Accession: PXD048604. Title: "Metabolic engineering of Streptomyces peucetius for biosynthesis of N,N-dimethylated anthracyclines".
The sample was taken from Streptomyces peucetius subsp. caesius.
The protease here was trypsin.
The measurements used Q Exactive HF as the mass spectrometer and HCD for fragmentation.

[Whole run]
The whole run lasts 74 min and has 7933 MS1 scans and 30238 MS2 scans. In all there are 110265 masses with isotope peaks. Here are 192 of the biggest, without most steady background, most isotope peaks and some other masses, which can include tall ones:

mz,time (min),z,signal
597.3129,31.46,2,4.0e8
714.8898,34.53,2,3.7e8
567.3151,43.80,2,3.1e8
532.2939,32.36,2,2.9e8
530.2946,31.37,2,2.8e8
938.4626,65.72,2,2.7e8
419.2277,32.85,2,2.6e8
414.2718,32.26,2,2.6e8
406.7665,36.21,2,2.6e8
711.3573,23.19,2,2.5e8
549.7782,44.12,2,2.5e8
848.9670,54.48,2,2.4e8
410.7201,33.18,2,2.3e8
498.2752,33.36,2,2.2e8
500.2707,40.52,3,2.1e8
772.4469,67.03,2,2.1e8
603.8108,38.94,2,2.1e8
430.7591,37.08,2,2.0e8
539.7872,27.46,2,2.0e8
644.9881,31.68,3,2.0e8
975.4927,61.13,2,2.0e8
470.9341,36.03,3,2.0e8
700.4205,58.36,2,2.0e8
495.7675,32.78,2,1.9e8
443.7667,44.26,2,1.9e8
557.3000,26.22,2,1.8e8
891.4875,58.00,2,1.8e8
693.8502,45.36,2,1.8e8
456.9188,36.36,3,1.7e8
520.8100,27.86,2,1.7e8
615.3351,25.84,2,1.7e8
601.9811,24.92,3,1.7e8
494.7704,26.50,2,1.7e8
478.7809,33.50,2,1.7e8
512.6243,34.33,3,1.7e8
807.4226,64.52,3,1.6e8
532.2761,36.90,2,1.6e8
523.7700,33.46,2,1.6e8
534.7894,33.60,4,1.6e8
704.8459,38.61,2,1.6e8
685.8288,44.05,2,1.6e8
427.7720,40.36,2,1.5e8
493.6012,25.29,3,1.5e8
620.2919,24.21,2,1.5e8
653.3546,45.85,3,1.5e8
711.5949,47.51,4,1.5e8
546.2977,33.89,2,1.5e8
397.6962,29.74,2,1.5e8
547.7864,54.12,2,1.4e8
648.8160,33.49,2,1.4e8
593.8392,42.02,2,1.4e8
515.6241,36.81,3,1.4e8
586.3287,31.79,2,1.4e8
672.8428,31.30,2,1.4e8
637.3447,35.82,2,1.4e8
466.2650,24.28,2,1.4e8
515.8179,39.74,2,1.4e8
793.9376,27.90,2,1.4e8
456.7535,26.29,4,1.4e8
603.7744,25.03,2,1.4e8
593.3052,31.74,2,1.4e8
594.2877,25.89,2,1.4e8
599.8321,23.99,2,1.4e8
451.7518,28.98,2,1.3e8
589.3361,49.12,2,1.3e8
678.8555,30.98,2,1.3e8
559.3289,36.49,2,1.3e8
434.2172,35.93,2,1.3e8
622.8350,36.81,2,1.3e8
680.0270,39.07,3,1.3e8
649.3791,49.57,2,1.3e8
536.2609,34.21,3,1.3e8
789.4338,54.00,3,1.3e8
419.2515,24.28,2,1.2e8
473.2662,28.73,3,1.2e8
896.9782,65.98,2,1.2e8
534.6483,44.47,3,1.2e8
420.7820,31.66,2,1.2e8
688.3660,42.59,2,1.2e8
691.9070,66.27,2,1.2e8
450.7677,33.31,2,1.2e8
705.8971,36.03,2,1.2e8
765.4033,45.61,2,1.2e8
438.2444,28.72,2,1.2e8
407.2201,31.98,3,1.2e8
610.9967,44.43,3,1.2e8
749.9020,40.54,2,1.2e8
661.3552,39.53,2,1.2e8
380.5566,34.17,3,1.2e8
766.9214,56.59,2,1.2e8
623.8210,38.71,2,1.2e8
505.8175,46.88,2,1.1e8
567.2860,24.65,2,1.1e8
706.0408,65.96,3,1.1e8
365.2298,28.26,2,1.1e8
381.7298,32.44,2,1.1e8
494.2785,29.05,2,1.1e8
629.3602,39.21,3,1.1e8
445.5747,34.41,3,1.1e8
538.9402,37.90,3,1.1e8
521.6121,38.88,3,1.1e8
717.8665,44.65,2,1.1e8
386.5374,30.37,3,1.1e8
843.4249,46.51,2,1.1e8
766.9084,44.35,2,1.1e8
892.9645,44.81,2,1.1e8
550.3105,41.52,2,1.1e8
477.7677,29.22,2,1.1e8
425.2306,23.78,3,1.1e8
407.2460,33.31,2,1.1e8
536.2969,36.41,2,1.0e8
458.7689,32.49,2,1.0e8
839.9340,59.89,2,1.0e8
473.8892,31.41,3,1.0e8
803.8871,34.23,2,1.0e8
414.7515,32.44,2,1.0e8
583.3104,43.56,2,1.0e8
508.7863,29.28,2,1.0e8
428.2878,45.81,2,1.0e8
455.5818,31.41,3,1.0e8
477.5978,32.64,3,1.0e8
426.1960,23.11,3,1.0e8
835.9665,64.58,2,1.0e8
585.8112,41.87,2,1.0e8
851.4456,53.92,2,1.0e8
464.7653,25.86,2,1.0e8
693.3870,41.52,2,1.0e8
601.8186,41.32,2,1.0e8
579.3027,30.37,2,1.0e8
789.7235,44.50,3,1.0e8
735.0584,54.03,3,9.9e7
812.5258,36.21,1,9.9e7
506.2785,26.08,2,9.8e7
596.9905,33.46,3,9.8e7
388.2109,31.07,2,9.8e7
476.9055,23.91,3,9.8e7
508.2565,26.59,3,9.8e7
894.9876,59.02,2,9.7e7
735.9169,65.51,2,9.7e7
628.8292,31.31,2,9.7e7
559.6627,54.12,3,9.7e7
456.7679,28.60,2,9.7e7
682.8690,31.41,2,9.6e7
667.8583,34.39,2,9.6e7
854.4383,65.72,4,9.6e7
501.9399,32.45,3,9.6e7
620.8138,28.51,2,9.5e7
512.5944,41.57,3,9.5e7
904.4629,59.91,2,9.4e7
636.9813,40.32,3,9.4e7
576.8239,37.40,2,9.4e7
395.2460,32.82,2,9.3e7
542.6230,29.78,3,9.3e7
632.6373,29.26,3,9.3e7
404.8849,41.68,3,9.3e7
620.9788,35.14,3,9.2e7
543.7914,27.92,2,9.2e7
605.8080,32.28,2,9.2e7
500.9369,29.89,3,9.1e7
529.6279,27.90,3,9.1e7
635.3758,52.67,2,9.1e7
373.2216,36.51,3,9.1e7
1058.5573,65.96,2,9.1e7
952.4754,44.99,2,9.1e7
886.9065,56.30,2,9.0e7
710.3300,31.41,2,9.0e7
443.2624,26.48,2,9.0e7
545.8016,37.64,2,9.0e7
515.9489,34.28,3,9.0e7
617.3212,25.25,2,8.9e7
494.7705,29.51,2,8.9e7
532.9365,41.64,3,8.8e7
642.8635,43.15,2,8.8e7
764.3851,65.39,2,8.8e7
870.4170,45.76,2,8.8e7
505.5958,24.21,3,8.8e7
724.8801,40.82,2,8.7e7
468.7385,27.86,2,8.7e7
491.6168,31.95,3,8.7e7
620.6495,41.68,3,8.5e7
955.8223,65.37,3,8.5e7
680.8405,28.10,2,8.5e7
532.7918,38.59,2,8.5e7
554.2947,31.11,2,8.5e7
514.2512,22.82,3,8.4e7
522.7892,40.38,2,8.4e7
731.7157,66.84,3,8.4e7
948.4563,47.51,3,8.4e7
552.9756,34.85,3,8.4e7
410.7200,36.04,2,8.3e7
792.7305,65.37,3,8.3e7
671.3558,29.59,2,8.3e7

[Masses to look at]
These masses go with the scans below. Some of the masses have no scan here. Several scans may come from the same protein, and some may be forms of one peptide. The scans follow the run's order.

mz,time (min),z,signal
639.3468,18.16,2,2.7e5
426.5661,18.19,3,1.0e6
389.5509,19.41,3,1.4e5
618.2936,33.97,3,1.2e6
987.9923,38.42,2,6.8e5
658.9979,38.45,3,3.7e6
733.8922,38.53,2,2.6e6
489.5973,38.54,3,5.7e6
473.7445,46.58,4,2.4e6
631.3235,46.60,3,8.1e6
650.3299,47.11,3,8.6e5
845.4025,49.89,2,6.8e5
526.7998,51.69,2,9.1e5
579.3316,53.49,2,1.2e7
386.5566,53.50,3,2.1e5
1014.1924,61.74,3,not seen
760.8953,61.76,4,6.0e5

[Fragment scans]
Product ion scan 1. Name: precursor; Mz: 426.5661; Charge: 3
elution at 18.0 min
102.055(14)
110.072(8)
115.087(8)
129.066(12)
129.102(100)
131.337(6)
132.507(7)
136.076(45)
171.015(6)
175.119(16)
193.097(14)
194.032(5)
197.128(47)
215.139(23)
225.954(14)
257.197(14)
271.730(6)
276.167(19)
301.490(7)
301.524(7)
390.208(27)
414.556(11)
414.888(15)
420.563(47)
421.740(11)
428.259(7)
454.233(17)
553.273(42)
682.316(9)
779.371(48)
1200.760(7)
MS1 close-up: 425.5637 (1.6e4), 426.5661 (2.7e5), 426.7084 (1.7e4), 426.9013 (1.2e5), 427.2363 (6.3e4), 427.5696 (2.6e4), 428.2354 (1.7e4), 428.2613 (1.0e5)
First choice: EIKKPEYNTR
How sure: high
Peak identities: y6 (779.371), prec-H2O^3+ (420.563), Imm-Y (136.076), y4 (553.273), y3 (390.208), a2 (215.139), y2 (276.167), y7^2+ (454.233), y1 (175.119), internal KK (257.197), a1 (102.055), y5 (682.316)

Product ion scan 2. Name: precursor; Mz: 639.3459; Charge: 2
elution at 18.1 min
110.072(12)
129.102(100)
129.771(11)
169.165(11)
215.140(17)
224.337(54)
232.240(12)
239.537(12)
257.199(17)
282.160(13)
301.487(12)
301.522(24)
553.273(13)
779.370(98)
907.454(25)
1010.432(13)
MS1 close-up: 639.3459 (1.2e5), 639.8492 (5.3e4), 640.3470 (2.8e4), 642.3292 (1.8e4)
First choice: EIKKPEYNTR
How sure: fairly high
Peak identities: y6 (779.370), y7 (907.454), a2 (215.140), y4 (553.273)

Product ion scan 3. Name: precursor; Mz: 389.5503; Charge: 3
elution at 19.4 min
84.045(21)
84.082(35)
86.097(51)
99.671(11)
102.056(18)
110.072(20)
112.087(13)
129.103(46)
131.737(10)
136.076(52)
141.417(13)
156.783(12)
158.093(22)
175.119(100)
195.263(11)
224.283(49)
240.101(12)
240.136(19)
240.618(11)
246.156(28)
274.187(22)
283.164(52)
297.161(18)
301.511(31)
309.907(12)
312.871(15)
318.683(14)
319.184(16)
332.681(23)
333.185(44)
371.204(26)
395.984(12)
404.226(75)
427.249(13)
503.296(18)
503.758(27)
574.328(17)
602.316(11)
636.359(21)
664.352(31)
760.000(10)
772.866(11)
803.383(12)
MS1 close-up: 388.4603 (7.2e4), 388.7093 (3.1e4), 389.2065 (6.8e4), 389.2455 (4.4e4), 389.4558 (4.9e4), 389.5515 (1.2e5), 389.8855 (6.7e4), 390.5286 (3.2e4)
First choice: HREGLAVAGTR
How sure: high
Peak identities: y1 (175.119), y4 (404.226), Imm-L/I (86.097), y3 (333.185), b6 (664.352), b6^2+ (332.681), y1-NH3 (158.093), Imm-E-H2O (84.045), a6 (636.359), Imm-H (110.072), b5^2+ (297.161), Imm-E (102.056), y5 (503.296), y6 (574.328), Imm-R-NH3 (112.087), b4^2+ (240.618)

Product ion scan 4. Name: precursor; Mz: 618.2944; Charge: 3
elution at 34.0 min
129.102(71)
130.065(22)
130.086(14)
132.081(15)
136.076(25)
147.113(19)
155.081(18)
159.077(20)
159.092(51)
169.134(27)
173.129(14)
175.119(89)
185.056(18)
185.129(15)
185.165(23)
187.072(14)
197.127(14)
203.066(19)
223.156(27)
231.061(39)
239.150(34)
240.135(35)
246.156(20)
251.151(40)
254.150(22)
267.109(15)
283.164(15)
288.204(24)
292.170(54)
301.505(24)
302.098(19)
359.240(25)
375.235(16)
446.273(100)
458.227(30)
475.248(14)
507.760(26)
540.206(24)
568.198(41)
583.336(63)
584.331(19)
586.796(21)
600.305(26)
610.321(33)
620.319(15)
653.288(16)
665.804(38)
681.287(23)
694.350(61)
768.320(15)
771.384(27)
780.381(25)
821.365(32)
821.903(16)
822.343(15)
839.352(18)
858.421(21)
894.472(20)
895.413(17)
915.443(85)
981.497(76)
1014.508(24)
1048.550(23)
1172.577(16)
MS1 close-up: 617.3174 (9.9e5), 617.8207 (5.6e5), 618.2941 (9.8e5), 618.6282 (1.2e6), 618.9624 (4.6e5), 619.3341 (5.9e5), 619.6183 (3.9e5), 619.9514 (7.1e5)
First choice: DDAEHLSAVGSGMHSLAR
How sure: high
Peak identities: y4 (446.273), y1 (175.119), y9 (915.443), y5 (583.336), y5^2+ (292.170), b5 (568.198), internal HL (251.151), b2 (231.061), y9^2+ (458.227), internal HL-CO (223.156), y7 (771.384), y10^2+ (507.760), y3 (359.240), a5 (540.206), y10 (1014.508), b6 (681.287), y8 (858.421), y12^2+ (586.796), internal SA (159.077), y2 (246.156), b3 (302.098), a2 (203.066), b8 (839.352), y12 (1172.577), a6 (653.288), internal LA (185.129), internal EH (267.109), y5-H2O^2+ (283.164), b7 (768.320), internal DA (187.072)

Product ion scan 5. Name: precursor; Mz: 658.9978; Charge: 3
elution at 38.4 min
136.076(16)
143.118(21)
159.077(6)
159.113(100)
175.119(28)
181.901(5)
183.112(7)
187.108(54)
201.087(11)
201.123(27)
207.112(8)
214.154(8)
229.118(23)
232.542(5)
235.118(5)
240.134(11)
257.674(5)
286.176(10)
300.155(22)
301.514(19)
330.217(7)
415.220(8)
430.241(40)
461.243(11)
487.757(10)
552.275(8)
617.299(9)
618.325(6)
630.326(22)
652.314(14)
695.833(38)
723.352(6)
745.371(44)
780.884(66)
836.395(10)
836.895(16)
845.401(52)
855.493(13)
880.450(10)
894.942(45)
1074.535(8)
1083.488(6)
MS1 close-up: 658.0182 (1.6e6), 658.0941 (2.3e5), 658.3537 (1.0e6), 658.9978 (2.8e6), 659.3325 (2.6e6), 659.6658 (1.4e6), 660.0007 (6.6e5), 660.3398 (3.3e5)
First choice: SVVEAVSAEEDLRESAQR
How sure: high
Peak identities: a2 (159.113), y14^2+ (780.884), b2 (187.108), y15^2+ (845.401), y16^2+ (894.942), y13^2+ (745.371), y7^2+ (430.241), y12^2+ (695.833), y1 (175.119), internal VE-CO (201.123), internal VE (229.118), internal VEA (300.155), b16^2+ (836.895), y11^2+ (652.314), y4 (461.243), internal EA (201.087), b3 (286.176), y8^2+ (487.757), y15-H2O^2+ (836.395), b4 (415.220), y9^2+ (552.275), internal SA (159.077)

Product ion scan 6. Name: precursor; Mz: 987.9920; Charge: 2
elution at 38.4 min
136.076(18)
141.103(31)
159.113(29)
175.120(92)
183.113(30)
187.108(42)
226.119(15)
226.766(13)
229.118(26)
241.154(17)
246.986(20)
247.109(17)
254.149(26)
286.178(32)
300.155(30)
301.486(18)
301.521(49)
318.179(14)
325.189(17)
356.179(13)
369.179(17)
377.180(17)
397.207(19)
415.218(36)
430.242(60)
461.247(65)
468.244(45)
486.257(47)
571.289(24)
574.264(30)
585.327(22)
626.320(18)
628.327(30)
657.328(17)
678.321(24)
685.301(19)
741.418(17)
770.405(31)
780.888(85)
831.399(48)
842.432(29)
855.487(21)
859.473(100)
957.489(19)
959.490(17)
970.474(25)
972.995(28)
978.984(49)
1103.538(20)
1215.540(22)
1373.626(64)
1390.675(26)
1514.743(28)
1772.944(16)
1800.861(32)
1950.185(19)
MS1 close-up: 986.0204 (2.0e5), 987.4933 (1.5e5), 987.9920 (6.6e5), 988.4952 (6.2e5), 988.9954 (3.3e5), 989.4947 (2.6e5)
The same neutral mass as scan 5, in a different charge state and at about the same time. Shared peaks include scan 5's b2, b3, b4, y1, y4 and y14^2+.
First choice: SVVEAVSAEEDLRESAQR
How sure: high
Peak identities: y7 (859.473), y1 (175.120), y14^2+ (780.888), y4 (461.247), y12-NH3 (1373.626), prec-H2O^2+ (978.984), b5 (486.257), b5-H2O (468.244), b2 (187.108), b4 (415.218), b17 (1800.861), b3 (286.178), internal VEA (300.155), y7-NH3 (842.432), a2 (159.113), b14 (1514.743), internal VE (229.118), y12 (1390.675), b6 (585.327), y10-NH3 (1215.540), y9 (1103.538), b4-H2O (397.207), y8-NH3 (957.489)

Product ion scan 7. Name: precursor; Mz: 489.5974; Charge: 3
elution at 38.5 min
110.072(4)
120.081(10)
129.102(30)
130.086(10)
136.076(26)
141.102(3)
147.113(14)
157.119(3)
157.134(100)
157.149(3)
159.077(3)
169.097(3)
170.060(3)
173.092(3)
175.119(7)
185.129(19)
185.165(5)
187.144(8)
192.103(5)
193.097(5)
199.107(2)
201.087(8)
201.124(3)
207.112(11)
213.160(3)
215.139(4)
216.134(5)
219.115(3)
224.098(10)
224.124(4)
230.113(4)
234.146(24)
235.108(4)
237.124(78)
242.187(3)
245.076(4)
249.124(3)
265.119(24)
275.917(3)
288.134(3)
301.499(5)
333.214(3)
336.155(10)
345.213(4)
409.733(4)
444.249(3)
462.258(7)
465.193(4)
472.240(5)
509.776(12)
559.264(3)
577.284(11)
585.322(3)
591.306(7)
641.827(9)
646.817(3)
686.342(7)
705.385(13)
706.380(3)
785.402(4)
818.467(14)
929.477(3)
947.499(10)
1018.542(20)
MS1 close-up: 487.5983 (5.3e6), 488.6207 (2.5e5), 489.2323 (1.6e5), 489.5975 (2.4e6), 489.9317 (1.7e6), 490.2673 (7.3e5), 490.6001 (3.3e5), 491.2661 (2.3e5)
First choice: AITYAELKDEVSK
How sure: high
Peak identities: a2 (157.134), internal TY-CO (237.124), y1-H2O (129.102), Imm-Y (136.076), internal TY (265.119), y2 (234.146), y9 (1018.542), b2 (185.129), y1 (147.113), y7 (818.467), y6 (705.385), y9^2+ (509.776), internal YA-CO (207.112), y5 (577.284), internal TYA (336.155), y1-NH3 (130.086), y8 (947.499), y11^2+ (641.827), internal AE (201.087), internal IT-CO (187.144), y10^2+ (591.306), y4 (462.258), y2-H2O (216.134), internal KDEV (472.240), y7^2+ (409.733), internal DE (245.076), internal YA (235.108), internal IT (215.139), internal AE-CO (173.092), y4-H2O (444.249), y3 (333.214), internal LK (242.187)

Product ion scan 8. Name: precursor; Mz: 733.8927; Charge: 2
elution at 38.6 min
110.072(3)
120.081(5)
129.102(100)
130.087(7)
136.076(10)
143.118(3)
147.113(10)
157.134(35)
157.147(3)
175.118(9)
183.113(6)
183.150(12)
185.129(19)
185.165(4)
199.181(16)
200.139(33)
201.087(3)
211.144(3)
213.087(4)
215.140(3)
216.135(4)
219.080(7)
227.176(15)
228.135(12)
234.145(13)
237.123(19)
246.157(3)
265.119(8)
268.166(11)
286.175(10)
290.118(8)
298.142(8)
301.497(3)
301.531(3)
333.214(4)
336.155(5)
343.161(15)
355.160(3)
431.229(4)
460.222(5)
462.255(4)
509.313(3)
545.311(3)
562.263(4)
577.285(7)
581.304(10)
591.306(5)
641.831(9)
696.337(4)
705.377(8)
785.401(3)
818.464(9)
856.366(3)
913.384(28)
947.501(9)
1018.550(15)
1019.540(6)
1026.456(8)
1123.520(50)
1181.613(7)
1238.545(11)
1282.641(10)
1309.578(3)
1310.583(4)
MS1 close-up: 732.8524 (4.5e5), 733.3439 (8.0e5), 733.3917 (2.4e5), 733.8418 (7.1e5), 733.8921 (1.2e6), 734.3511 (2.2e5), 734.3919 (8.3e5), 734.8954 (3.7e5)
Same neutral mass as scan 7, at another charge and at about the same time. Recurring here: that scan's y4, y5, y6, y7, y8, y9, y10^2+ and y11^2+.
First choice: AITYAELKDEVSK
How sure: high
Peak identities: y1-H2O (129.102), a2 (157.134), b2 (185.129), y9 (1018.550), y2 (234.145), b3-H2O (268.166), b3 (286.175), Imm-Y (136.076), y11 (1282.641), y1 (147.113), y11^2+ (641.831), y8 (947.501), y7 (818.464), y6 (705.377), y5 (577.285), y10 (1181.613), y1-NH3 (130.087), internal TYA (336.155), y10^2+ (591.306), y4 (462.255), y3 (333.214), y2-H2O (216.135), b4-H2O (431.229)

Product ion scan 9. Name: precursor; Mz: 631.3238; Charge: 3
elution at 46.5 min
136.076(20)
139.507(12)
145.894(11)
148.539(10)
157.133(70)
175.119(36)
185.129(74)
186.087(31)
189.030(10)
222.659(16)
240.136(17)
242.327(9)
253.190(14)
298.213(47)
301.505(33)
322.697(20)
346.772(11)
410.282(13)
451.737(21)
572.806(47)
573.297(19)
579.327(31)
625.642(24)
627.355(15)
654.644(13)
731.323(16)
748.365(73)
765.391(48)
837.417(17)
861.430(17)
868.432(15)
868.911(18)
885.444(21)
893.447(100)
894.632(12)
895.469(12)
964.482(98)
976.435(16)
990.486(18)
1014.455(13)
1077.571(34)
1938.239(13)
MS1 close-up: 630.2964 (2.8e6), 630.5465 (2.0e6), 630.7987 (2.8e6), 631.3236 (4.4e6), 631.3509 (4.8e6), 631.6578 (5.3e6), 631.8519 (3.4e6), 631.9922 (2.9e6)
First choice: RLESFDLEEEAERLR
How sure: high
Peak identities: b6 (748.365), y9^2+ (572.806), y1 (175.119), prec-NH3^3+ (625.642), y7^2+ (451.737), y7-NH3 (885.444), y5^2+ (322.697), b8 (990.486), b7 (861.430), b6-NH3 (731.323), y3^2+ (222.659), y14^2+ (868.432), y5-NH3 (627.355)

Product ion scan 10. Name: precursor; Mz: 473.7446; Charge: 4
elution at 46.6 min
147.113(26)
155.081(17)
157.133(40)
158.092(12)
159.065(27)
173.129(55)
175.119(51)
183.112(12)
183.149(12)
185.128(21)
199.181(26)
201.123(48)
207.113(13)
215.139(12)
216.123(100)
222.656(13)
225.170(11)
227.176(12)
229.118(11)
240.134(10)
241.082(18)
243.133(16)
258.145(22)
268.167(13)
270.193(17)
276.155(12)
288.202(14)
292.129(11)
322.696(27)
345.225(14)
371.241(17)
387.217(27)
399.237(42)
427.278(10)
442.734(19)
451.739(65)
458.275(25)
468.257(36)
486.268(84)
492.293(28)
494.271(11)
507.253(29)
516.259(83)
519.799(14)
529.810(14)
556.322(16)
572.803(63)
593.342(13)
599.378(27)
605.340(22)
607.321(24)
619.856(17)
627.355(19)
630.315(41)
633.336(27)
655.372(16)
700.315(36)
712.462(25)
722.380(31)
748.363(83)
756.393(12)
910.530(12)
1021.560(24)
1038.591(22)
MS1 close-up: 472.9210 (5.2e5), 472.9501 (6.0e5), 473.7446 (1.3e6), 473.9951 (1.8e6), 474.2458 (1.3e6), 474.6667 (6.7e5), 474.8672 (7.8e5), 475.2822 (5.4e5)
Same neutral mass as scan 9, in a different charge state and at about the same time. The peaks in common include that scan's b6, y1, y3^2+, y5^2+, y7^2+ and y9^2+.
First choice: RLESFDLEEEAERLR
How sure: high
Peak identities: b4 (486.268), b6 (748.363), y8^2+ (516.259), y7^2+ (451.739), y9^2+ (572.803), y1 (175.119), internal DL-CO (201.123), b3 (399.237), y10^2+ (630.315), b4-H2O (468.257), y8-H2O^2+ (507.253), y5^2+ (322.696), y6^2+ (387.217), b5 (633.336), a4 (458.275), a5 (605.340), y5-NH3 (627.355), y7-H2O^2+ (442.734), b2 (270.193), a3 (371.241), y4-NH3 (556.322), internal LE (243.133), y2 (288.202), y3^2+ (222.656), internal LE-CO (215.139), y1-NH3 (158.092), internal DL (229.118), y3-NH3 (427.278)
Apparently also in the isolation window: WRADGNIDFLGR (3+, m/z 473.91): y3 (345.225), y4 (492.293), y5 (607.321), b6 (700.315)

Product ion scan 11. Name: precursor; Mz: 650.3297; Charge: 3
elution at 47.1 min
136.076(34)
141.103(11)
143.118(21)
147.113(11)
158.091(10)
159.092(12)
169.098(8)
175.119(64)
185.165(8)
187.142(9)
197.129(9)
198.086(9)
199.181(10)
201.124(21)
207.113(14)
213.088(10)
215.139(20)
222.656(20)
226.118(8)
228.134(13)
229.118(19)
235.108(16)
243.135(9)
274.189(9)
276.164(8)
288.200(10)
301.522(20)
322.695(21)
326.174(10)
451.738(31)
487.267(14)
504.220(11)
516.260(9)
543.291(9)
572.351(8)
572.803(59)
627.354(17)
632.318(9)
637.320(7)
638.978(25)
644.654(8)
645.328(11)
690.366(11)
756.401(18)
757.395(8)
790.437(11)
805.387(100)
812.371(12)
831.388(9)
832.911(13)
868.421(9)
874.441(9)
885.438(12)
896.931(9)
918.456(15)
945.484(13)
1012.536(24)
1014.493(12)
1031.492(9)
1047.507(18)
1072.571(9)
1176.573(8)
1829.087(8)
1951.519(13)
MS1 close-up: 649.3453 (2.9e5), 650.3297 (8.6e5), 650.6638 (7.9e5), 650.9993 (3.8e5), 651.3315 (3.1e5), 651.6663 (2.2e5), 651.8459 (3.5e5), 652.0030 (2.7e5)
First choice: [Carbamidomethyl]-RLESFDLEEEAERLR
How sure: very low
Other possibilities: RLE[Carbamidomethyl]SFDLEEEAERLR [very low]
Same sequence; the site is what is uncertain.
Peak identities (top candidate): b6 (805.387), y1 (175.119), y9^2+ (572.803), y7^2+ (451.738), internal DL-CO (201.124), y5^2+ (322.695), internal LE-CO (215.139), y3^2+ (222.656), internal DL (229.118), y6-NH3 (756.401), b8 (1047.507), y5-NH3 (627.354), internal SF (235.108), b7 (918.456), internal SF-CO (207.113), y7-NH3 (885.438), y8-NH3 (1014.493), b5 (690.366), y1-NH3 (158.091), y2 (288.200), internal LE (243.135), b4 (543.291), y14^2+ (868.421), b13^2+ (831.388), y8 (1031.492), y8^2+ (516.260), b9 (1176.573), prec-NH3^3+ (644.654)

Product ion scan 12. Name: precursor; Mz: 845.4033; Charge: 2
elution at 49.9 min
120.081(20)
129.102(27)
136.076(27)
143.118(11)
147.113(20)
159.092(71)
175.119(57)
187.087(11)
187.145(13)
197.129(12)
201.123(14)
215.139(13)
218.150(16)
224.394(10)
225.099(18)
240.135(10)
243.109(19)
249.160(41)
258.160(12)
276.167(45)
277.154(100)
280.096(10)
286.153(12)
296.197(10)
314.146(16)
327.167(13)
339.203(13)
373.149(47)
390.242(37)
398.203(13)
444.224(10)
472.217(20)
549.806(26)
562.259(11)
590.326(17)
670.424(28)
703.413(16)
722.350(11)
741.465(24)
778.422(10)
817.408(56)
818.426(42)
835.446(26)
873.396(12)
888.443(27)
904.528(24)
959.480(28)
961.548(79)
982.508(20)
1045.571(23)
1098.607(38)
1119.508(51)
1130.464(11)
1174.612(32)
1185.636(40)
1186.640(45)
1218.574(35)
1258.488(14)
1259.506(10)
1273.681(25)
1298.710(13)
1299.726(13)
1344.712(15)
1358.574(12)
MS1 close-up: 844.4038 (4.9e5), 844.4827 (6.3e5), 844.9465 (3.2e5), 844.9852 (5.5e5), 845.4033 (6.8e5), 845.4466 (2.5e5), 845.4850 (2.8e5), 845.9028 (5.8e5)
First choice: ADWVVC[Carbamidomethyl]AAPLTDDTR
How sure: high
Peak identities: Imm-W (159.092), y1 (175.119), y7 (817.408), y10 (1119.508), b3 (373.149), y2 (276.167), y11 (1218.574), y9 (959.480), y8 (888.443), b4 (472.217), b8 (873.396), y2-H2O (258.160), a4 (444.224), internal AAP (240.135)
Apparently also in the isolation window: IYLLSHGYAPVVTVR (2+, m/z 844.48): b2 (277.154), b3 (390.242), y6 (670.424), y7 (741.465), y8 (904.528), y9 (961.548), y10 (1098.607), y11 (1185.636)

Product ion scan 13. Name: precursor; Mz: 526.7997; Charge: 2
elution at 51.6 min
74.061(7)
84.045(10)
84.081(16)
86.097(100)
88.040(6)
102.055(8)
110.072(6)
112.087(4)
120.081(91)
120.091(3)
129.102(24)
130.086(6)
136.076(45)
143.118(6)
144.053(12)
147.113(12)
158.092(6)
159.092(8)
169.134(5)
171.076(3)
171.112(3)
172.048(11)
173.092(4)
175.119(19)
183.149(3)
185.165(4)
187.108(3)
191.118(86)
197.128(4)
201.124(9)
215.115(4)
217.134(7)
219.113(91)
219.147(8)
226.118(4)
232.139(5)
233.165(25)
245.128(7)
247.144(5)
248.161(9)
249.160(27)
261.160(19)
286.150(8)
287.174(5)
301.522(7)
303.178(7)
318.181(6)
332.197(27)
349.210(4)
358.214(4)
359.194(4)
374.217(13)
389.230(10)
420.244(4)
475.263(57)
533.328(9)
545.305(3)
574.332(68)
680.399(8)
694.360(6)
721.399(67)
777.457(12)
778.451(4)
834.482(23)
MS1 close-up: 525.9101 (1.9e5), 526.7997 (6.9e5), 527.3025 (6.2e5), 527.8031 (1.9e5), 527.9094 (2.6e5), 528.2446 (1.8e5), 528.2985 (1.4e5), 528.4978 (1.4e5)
First choice: AFLFVTAAGR
How sure: high
Peak identities: Imm-L/I (86.097), b2 (219.113), Imm-F (120.081), a2 (191.118), y6 (574.332), y7 (721.399), y5 (475.263), b3 (332.197), internal FL-CO (233.165), y8 (834.482), internal FL (261.160), y1 (175.119), y4 (374.217), internal VT (201.124), y3-NH3 (286.150), internal FV-CO (219.147), y3 (303.178), Imm-T (74.061), y1-NH3 (158.092), y2 (232.139), internal FV (247.144), internal TA (173.092), Imm-R-NH3 (112.087), y2-NH3 (215.115)

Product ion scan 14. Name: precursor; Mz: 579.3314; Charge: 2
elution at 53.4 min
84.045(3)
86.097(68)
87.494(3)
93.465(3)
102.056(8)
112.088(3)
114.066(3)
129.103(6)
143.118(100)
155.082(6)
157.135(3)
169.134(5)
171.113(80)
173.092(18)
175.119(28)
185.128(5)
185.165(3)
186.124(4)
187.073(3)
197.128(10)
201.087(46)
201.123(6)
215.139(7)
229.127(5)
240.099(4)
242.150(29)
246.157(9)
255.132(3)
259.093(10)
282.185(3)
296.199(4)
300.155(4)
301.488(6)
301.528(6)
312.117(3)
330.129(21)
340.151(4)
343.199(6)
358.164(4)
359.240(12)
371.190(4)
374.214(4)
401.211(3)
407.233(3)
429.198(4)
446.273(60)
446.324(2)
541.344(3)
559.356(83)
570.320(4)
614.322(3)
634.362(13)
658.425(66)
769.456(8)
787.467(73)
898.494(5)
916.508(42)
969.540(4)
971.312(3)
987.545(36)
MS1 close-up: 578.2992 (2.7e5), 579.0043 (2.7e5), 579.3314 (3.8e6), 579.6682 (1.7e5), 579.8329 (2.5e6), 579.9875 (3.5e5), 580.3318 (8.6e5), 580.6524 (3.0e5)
First choice: GLAEEVISIAR
How sure: high
Peak identities: a2 (143.118), y5 (559.356), b2 (171.113), y7 (787.467), Imm-L/I (86.097), y6 (658.425), y4 (446.273), internal AE (201.087), y8 (916.508), y9 (987.545), b3 (242.150), y1 (175.119), internal AEE (330.129), internal AE-CO (173.092), y3 (359.240), internal EE (259.093), y2 (246.157), Imm-E (102.056), y7-H2O (769.456), internal IS (201.123), a4 (343.199), internal LA (185.128), y8-H2O (898.494), y2-NH3 (229.127), prec-H2O^2+ (570.320), b4 (371.190), internal AEEV (429.198), y9-H2O (969.540), internal AEE-H2O (312.117), Imm-R-NH3 (112.088), internal LA-CO (157.135), Imm-E-H2O (84.045), y5-H2O (541.344)

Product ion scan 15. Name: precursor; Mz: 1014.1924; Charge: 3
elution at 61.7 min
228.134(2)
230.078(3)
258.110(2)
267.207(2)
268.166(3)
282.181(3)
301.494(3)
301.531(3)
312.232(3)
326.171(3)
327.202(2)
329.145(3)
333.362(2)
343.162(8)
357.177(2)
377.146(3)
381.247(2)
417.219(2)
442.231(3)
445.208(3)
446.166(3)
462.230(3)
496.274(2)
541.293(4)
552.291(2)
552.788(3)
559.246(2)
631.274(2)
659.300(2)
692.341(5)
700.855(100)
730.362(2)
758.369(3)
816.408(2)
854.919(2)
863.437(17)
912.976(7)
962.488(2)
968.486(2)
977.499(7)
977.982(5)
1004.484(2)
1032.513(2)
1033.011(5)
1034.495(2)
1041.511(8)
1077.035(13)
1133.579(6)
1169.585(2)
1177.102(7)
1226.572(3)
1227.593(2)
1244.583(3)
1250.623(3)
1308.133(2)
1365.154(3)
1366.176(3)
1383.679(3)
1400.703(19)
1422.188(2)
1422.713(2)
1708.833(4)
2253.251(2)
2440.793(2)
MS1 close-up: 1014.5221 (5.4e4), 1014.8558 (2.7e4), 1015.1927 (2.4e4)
First choice: VVLNDFSLAQEVPLDPAEAQAGFNPSRR
How sure: high
Peak identities: y13^2+ (700.855), y13 (1400.703), y16^2+ (863.437), y20^2+ (1077.035), y19^2+ (1041.511), internal LND (343.162), y17^2+ (912.976), y22^2+ (1177.102), y18^2+ (977.499), y21^2+ (1133.579), y19-NH3^2+ (1033.011), y13-NH3^2+ (692.341), y16-NH3 (1708.833), b5 (541.293), y23^2+ (1250.623), internal VLND (442.231), internal ND (230.078), b3 (312.232), y25^2+ (1365.154), internal EVP (326.171), y13-NH3 (1383.679), y14^2+ (758.369), internal AQE (329.145), internal NDF (377.146), y10^2+ isotope (552.788), y19-H2O^2+ (1032.513), y10^2+ (552.291), internal LN (228.134), y18-H2O^2+ (968.486), y16-NH3^2+ (854.919), internal VLN (327.202), internal QEV (357.177), y7-NH3 (816.408), y24^2+ (1308.133), y7^2+ (417.219), internal QE (258.110)

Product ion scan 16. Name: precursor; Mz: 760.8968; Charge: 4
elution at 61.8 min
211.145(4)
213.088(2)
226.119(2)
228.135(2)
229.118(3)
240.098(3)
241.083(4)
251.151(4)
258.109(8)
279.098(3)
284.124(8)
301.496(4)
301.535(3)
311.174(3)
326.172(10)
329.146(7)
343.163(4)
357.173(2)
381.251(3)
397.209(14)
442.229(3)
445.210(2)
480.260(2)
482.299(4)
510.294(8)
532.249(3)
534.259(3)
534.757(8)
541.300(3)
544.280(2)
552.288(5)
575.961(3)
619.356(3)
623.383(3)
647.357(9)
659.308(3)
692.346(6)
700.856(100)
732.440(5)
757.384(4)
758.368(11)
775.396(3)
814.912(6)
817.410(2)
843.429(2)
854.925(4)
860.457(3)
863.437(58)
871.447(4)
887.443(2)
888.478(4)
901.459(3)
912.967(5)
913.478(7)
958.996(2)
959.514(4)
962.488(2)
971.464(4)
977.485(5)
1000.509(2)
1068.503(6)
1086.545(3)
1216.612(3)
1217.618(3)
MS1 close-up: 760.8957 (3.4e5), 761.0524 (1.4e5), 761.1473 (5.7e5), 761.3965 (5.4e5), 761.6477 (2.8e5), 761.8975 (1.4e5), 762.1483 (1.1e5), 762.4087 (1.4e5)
The same neutral mass as scan 15, at another charge and at about the same time. Recurring here: scan 15's b5, y10^2+, y13^2+, y14^2+, y16^2+, y17^2+ and y18^2+.
First choice: VVLNDFSLAQEVPLDPAEAQAGFNPSRR
How sure: fairly high
Peak identities: y13^2+ (700.856), y16^2+ (863.437), internal LDPA (397.209), y14^2+ (758.368), internal EVP (326.172), internal QE (258.109), internal DPA (284.124), internal AQE (329.146), y13-NH3^2+ (692.346), y15^2+ (814.912), y17^2+ (912.967), y10^2+ (552.288), y18^2+ (977.485), b9 (959.514), internal PL (211.145), b8 (888.478), b7-H2O (757.384), y16-NH3^2+ (854.925), internal LND (343.163), b8-NH3 (871.447), internal EV (229.118), b11 isotope (1217.618), b11 (1216.612), internal VLND (442.229), y10-NH3 (1086.545), y16^3+ (575.961), b5 (541.300), b7 (775.396), internal QE-H2O (240.098), internal LN (228.135), internal DP (213.088), y8-NH3 (887.443)

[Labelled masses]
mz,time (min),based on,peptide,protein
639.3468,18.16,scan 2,EIKKPEYNTR,-
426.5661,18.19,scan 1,EIKKPEYNTR,-
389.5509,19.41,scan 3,HREGLAVAGTR,D-2-hydroxyacid dehydrogenase (A0ABY6I5K0)
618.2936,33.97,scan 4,DDAEHLSAVGSGMHSLAR,Roadblock/LC7 domain-containing protein (A0ABY6IGD3)
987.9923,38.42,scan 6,SVVEAVSAEEDLRESAQR,histidine kinase (A0ABY6I571)
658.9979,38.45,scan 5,SVVEAVSAEEDLRESAQR,histidine kinase (A0ABY6I571)
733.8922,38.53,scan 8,AITYAELKDEVSK,-
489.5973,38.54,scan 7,AITYAELKDEVSK,-
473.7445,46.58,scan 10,RLESFDLEEEAERLR,-
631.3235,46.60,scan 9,RLESFDLEEEAERLR,-
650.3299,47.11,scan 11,[Carbamidomethyl]-RLESFDLEEEAERLR (only a guess),-
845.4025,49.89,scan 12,ADWVVC[Carbamidomethyl]AAPLTDDTR,D-2-hydroxyacid dehydrogenase (A0ABY6I5K0)
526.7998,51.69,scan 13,AFLFVTAAGR,Roadblock/LC7 domain-containing protein (A0ABY6IGD3)
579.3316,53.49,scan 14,GLAEEVISIAR,-
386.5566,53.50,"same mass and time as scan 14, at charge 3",GLAEEVISIAR,-
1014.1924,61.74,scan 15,VVLNDFSLAQEVPLDPAEAQAGFNPSRR,-
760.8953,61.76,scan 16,VVLNDFSLAQEVPLDPAEAQAGFNPSRR,-

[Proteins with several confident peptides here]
- Scans 3 and 12: 2 peptides of D-2-hydroxyacid dehydrogenase (OGH68_12840, A0ABY6I5K0). These scans cover residues 130-140 and 188-202 of its 320 residues.
- Scans 4 and 13: 2 peptides of Roadblock/LC7 domain-containing protein (OGH68_34535, A0ABY6IGD3). These scans cover residues 47-64 and 85-94 of its 143 residues.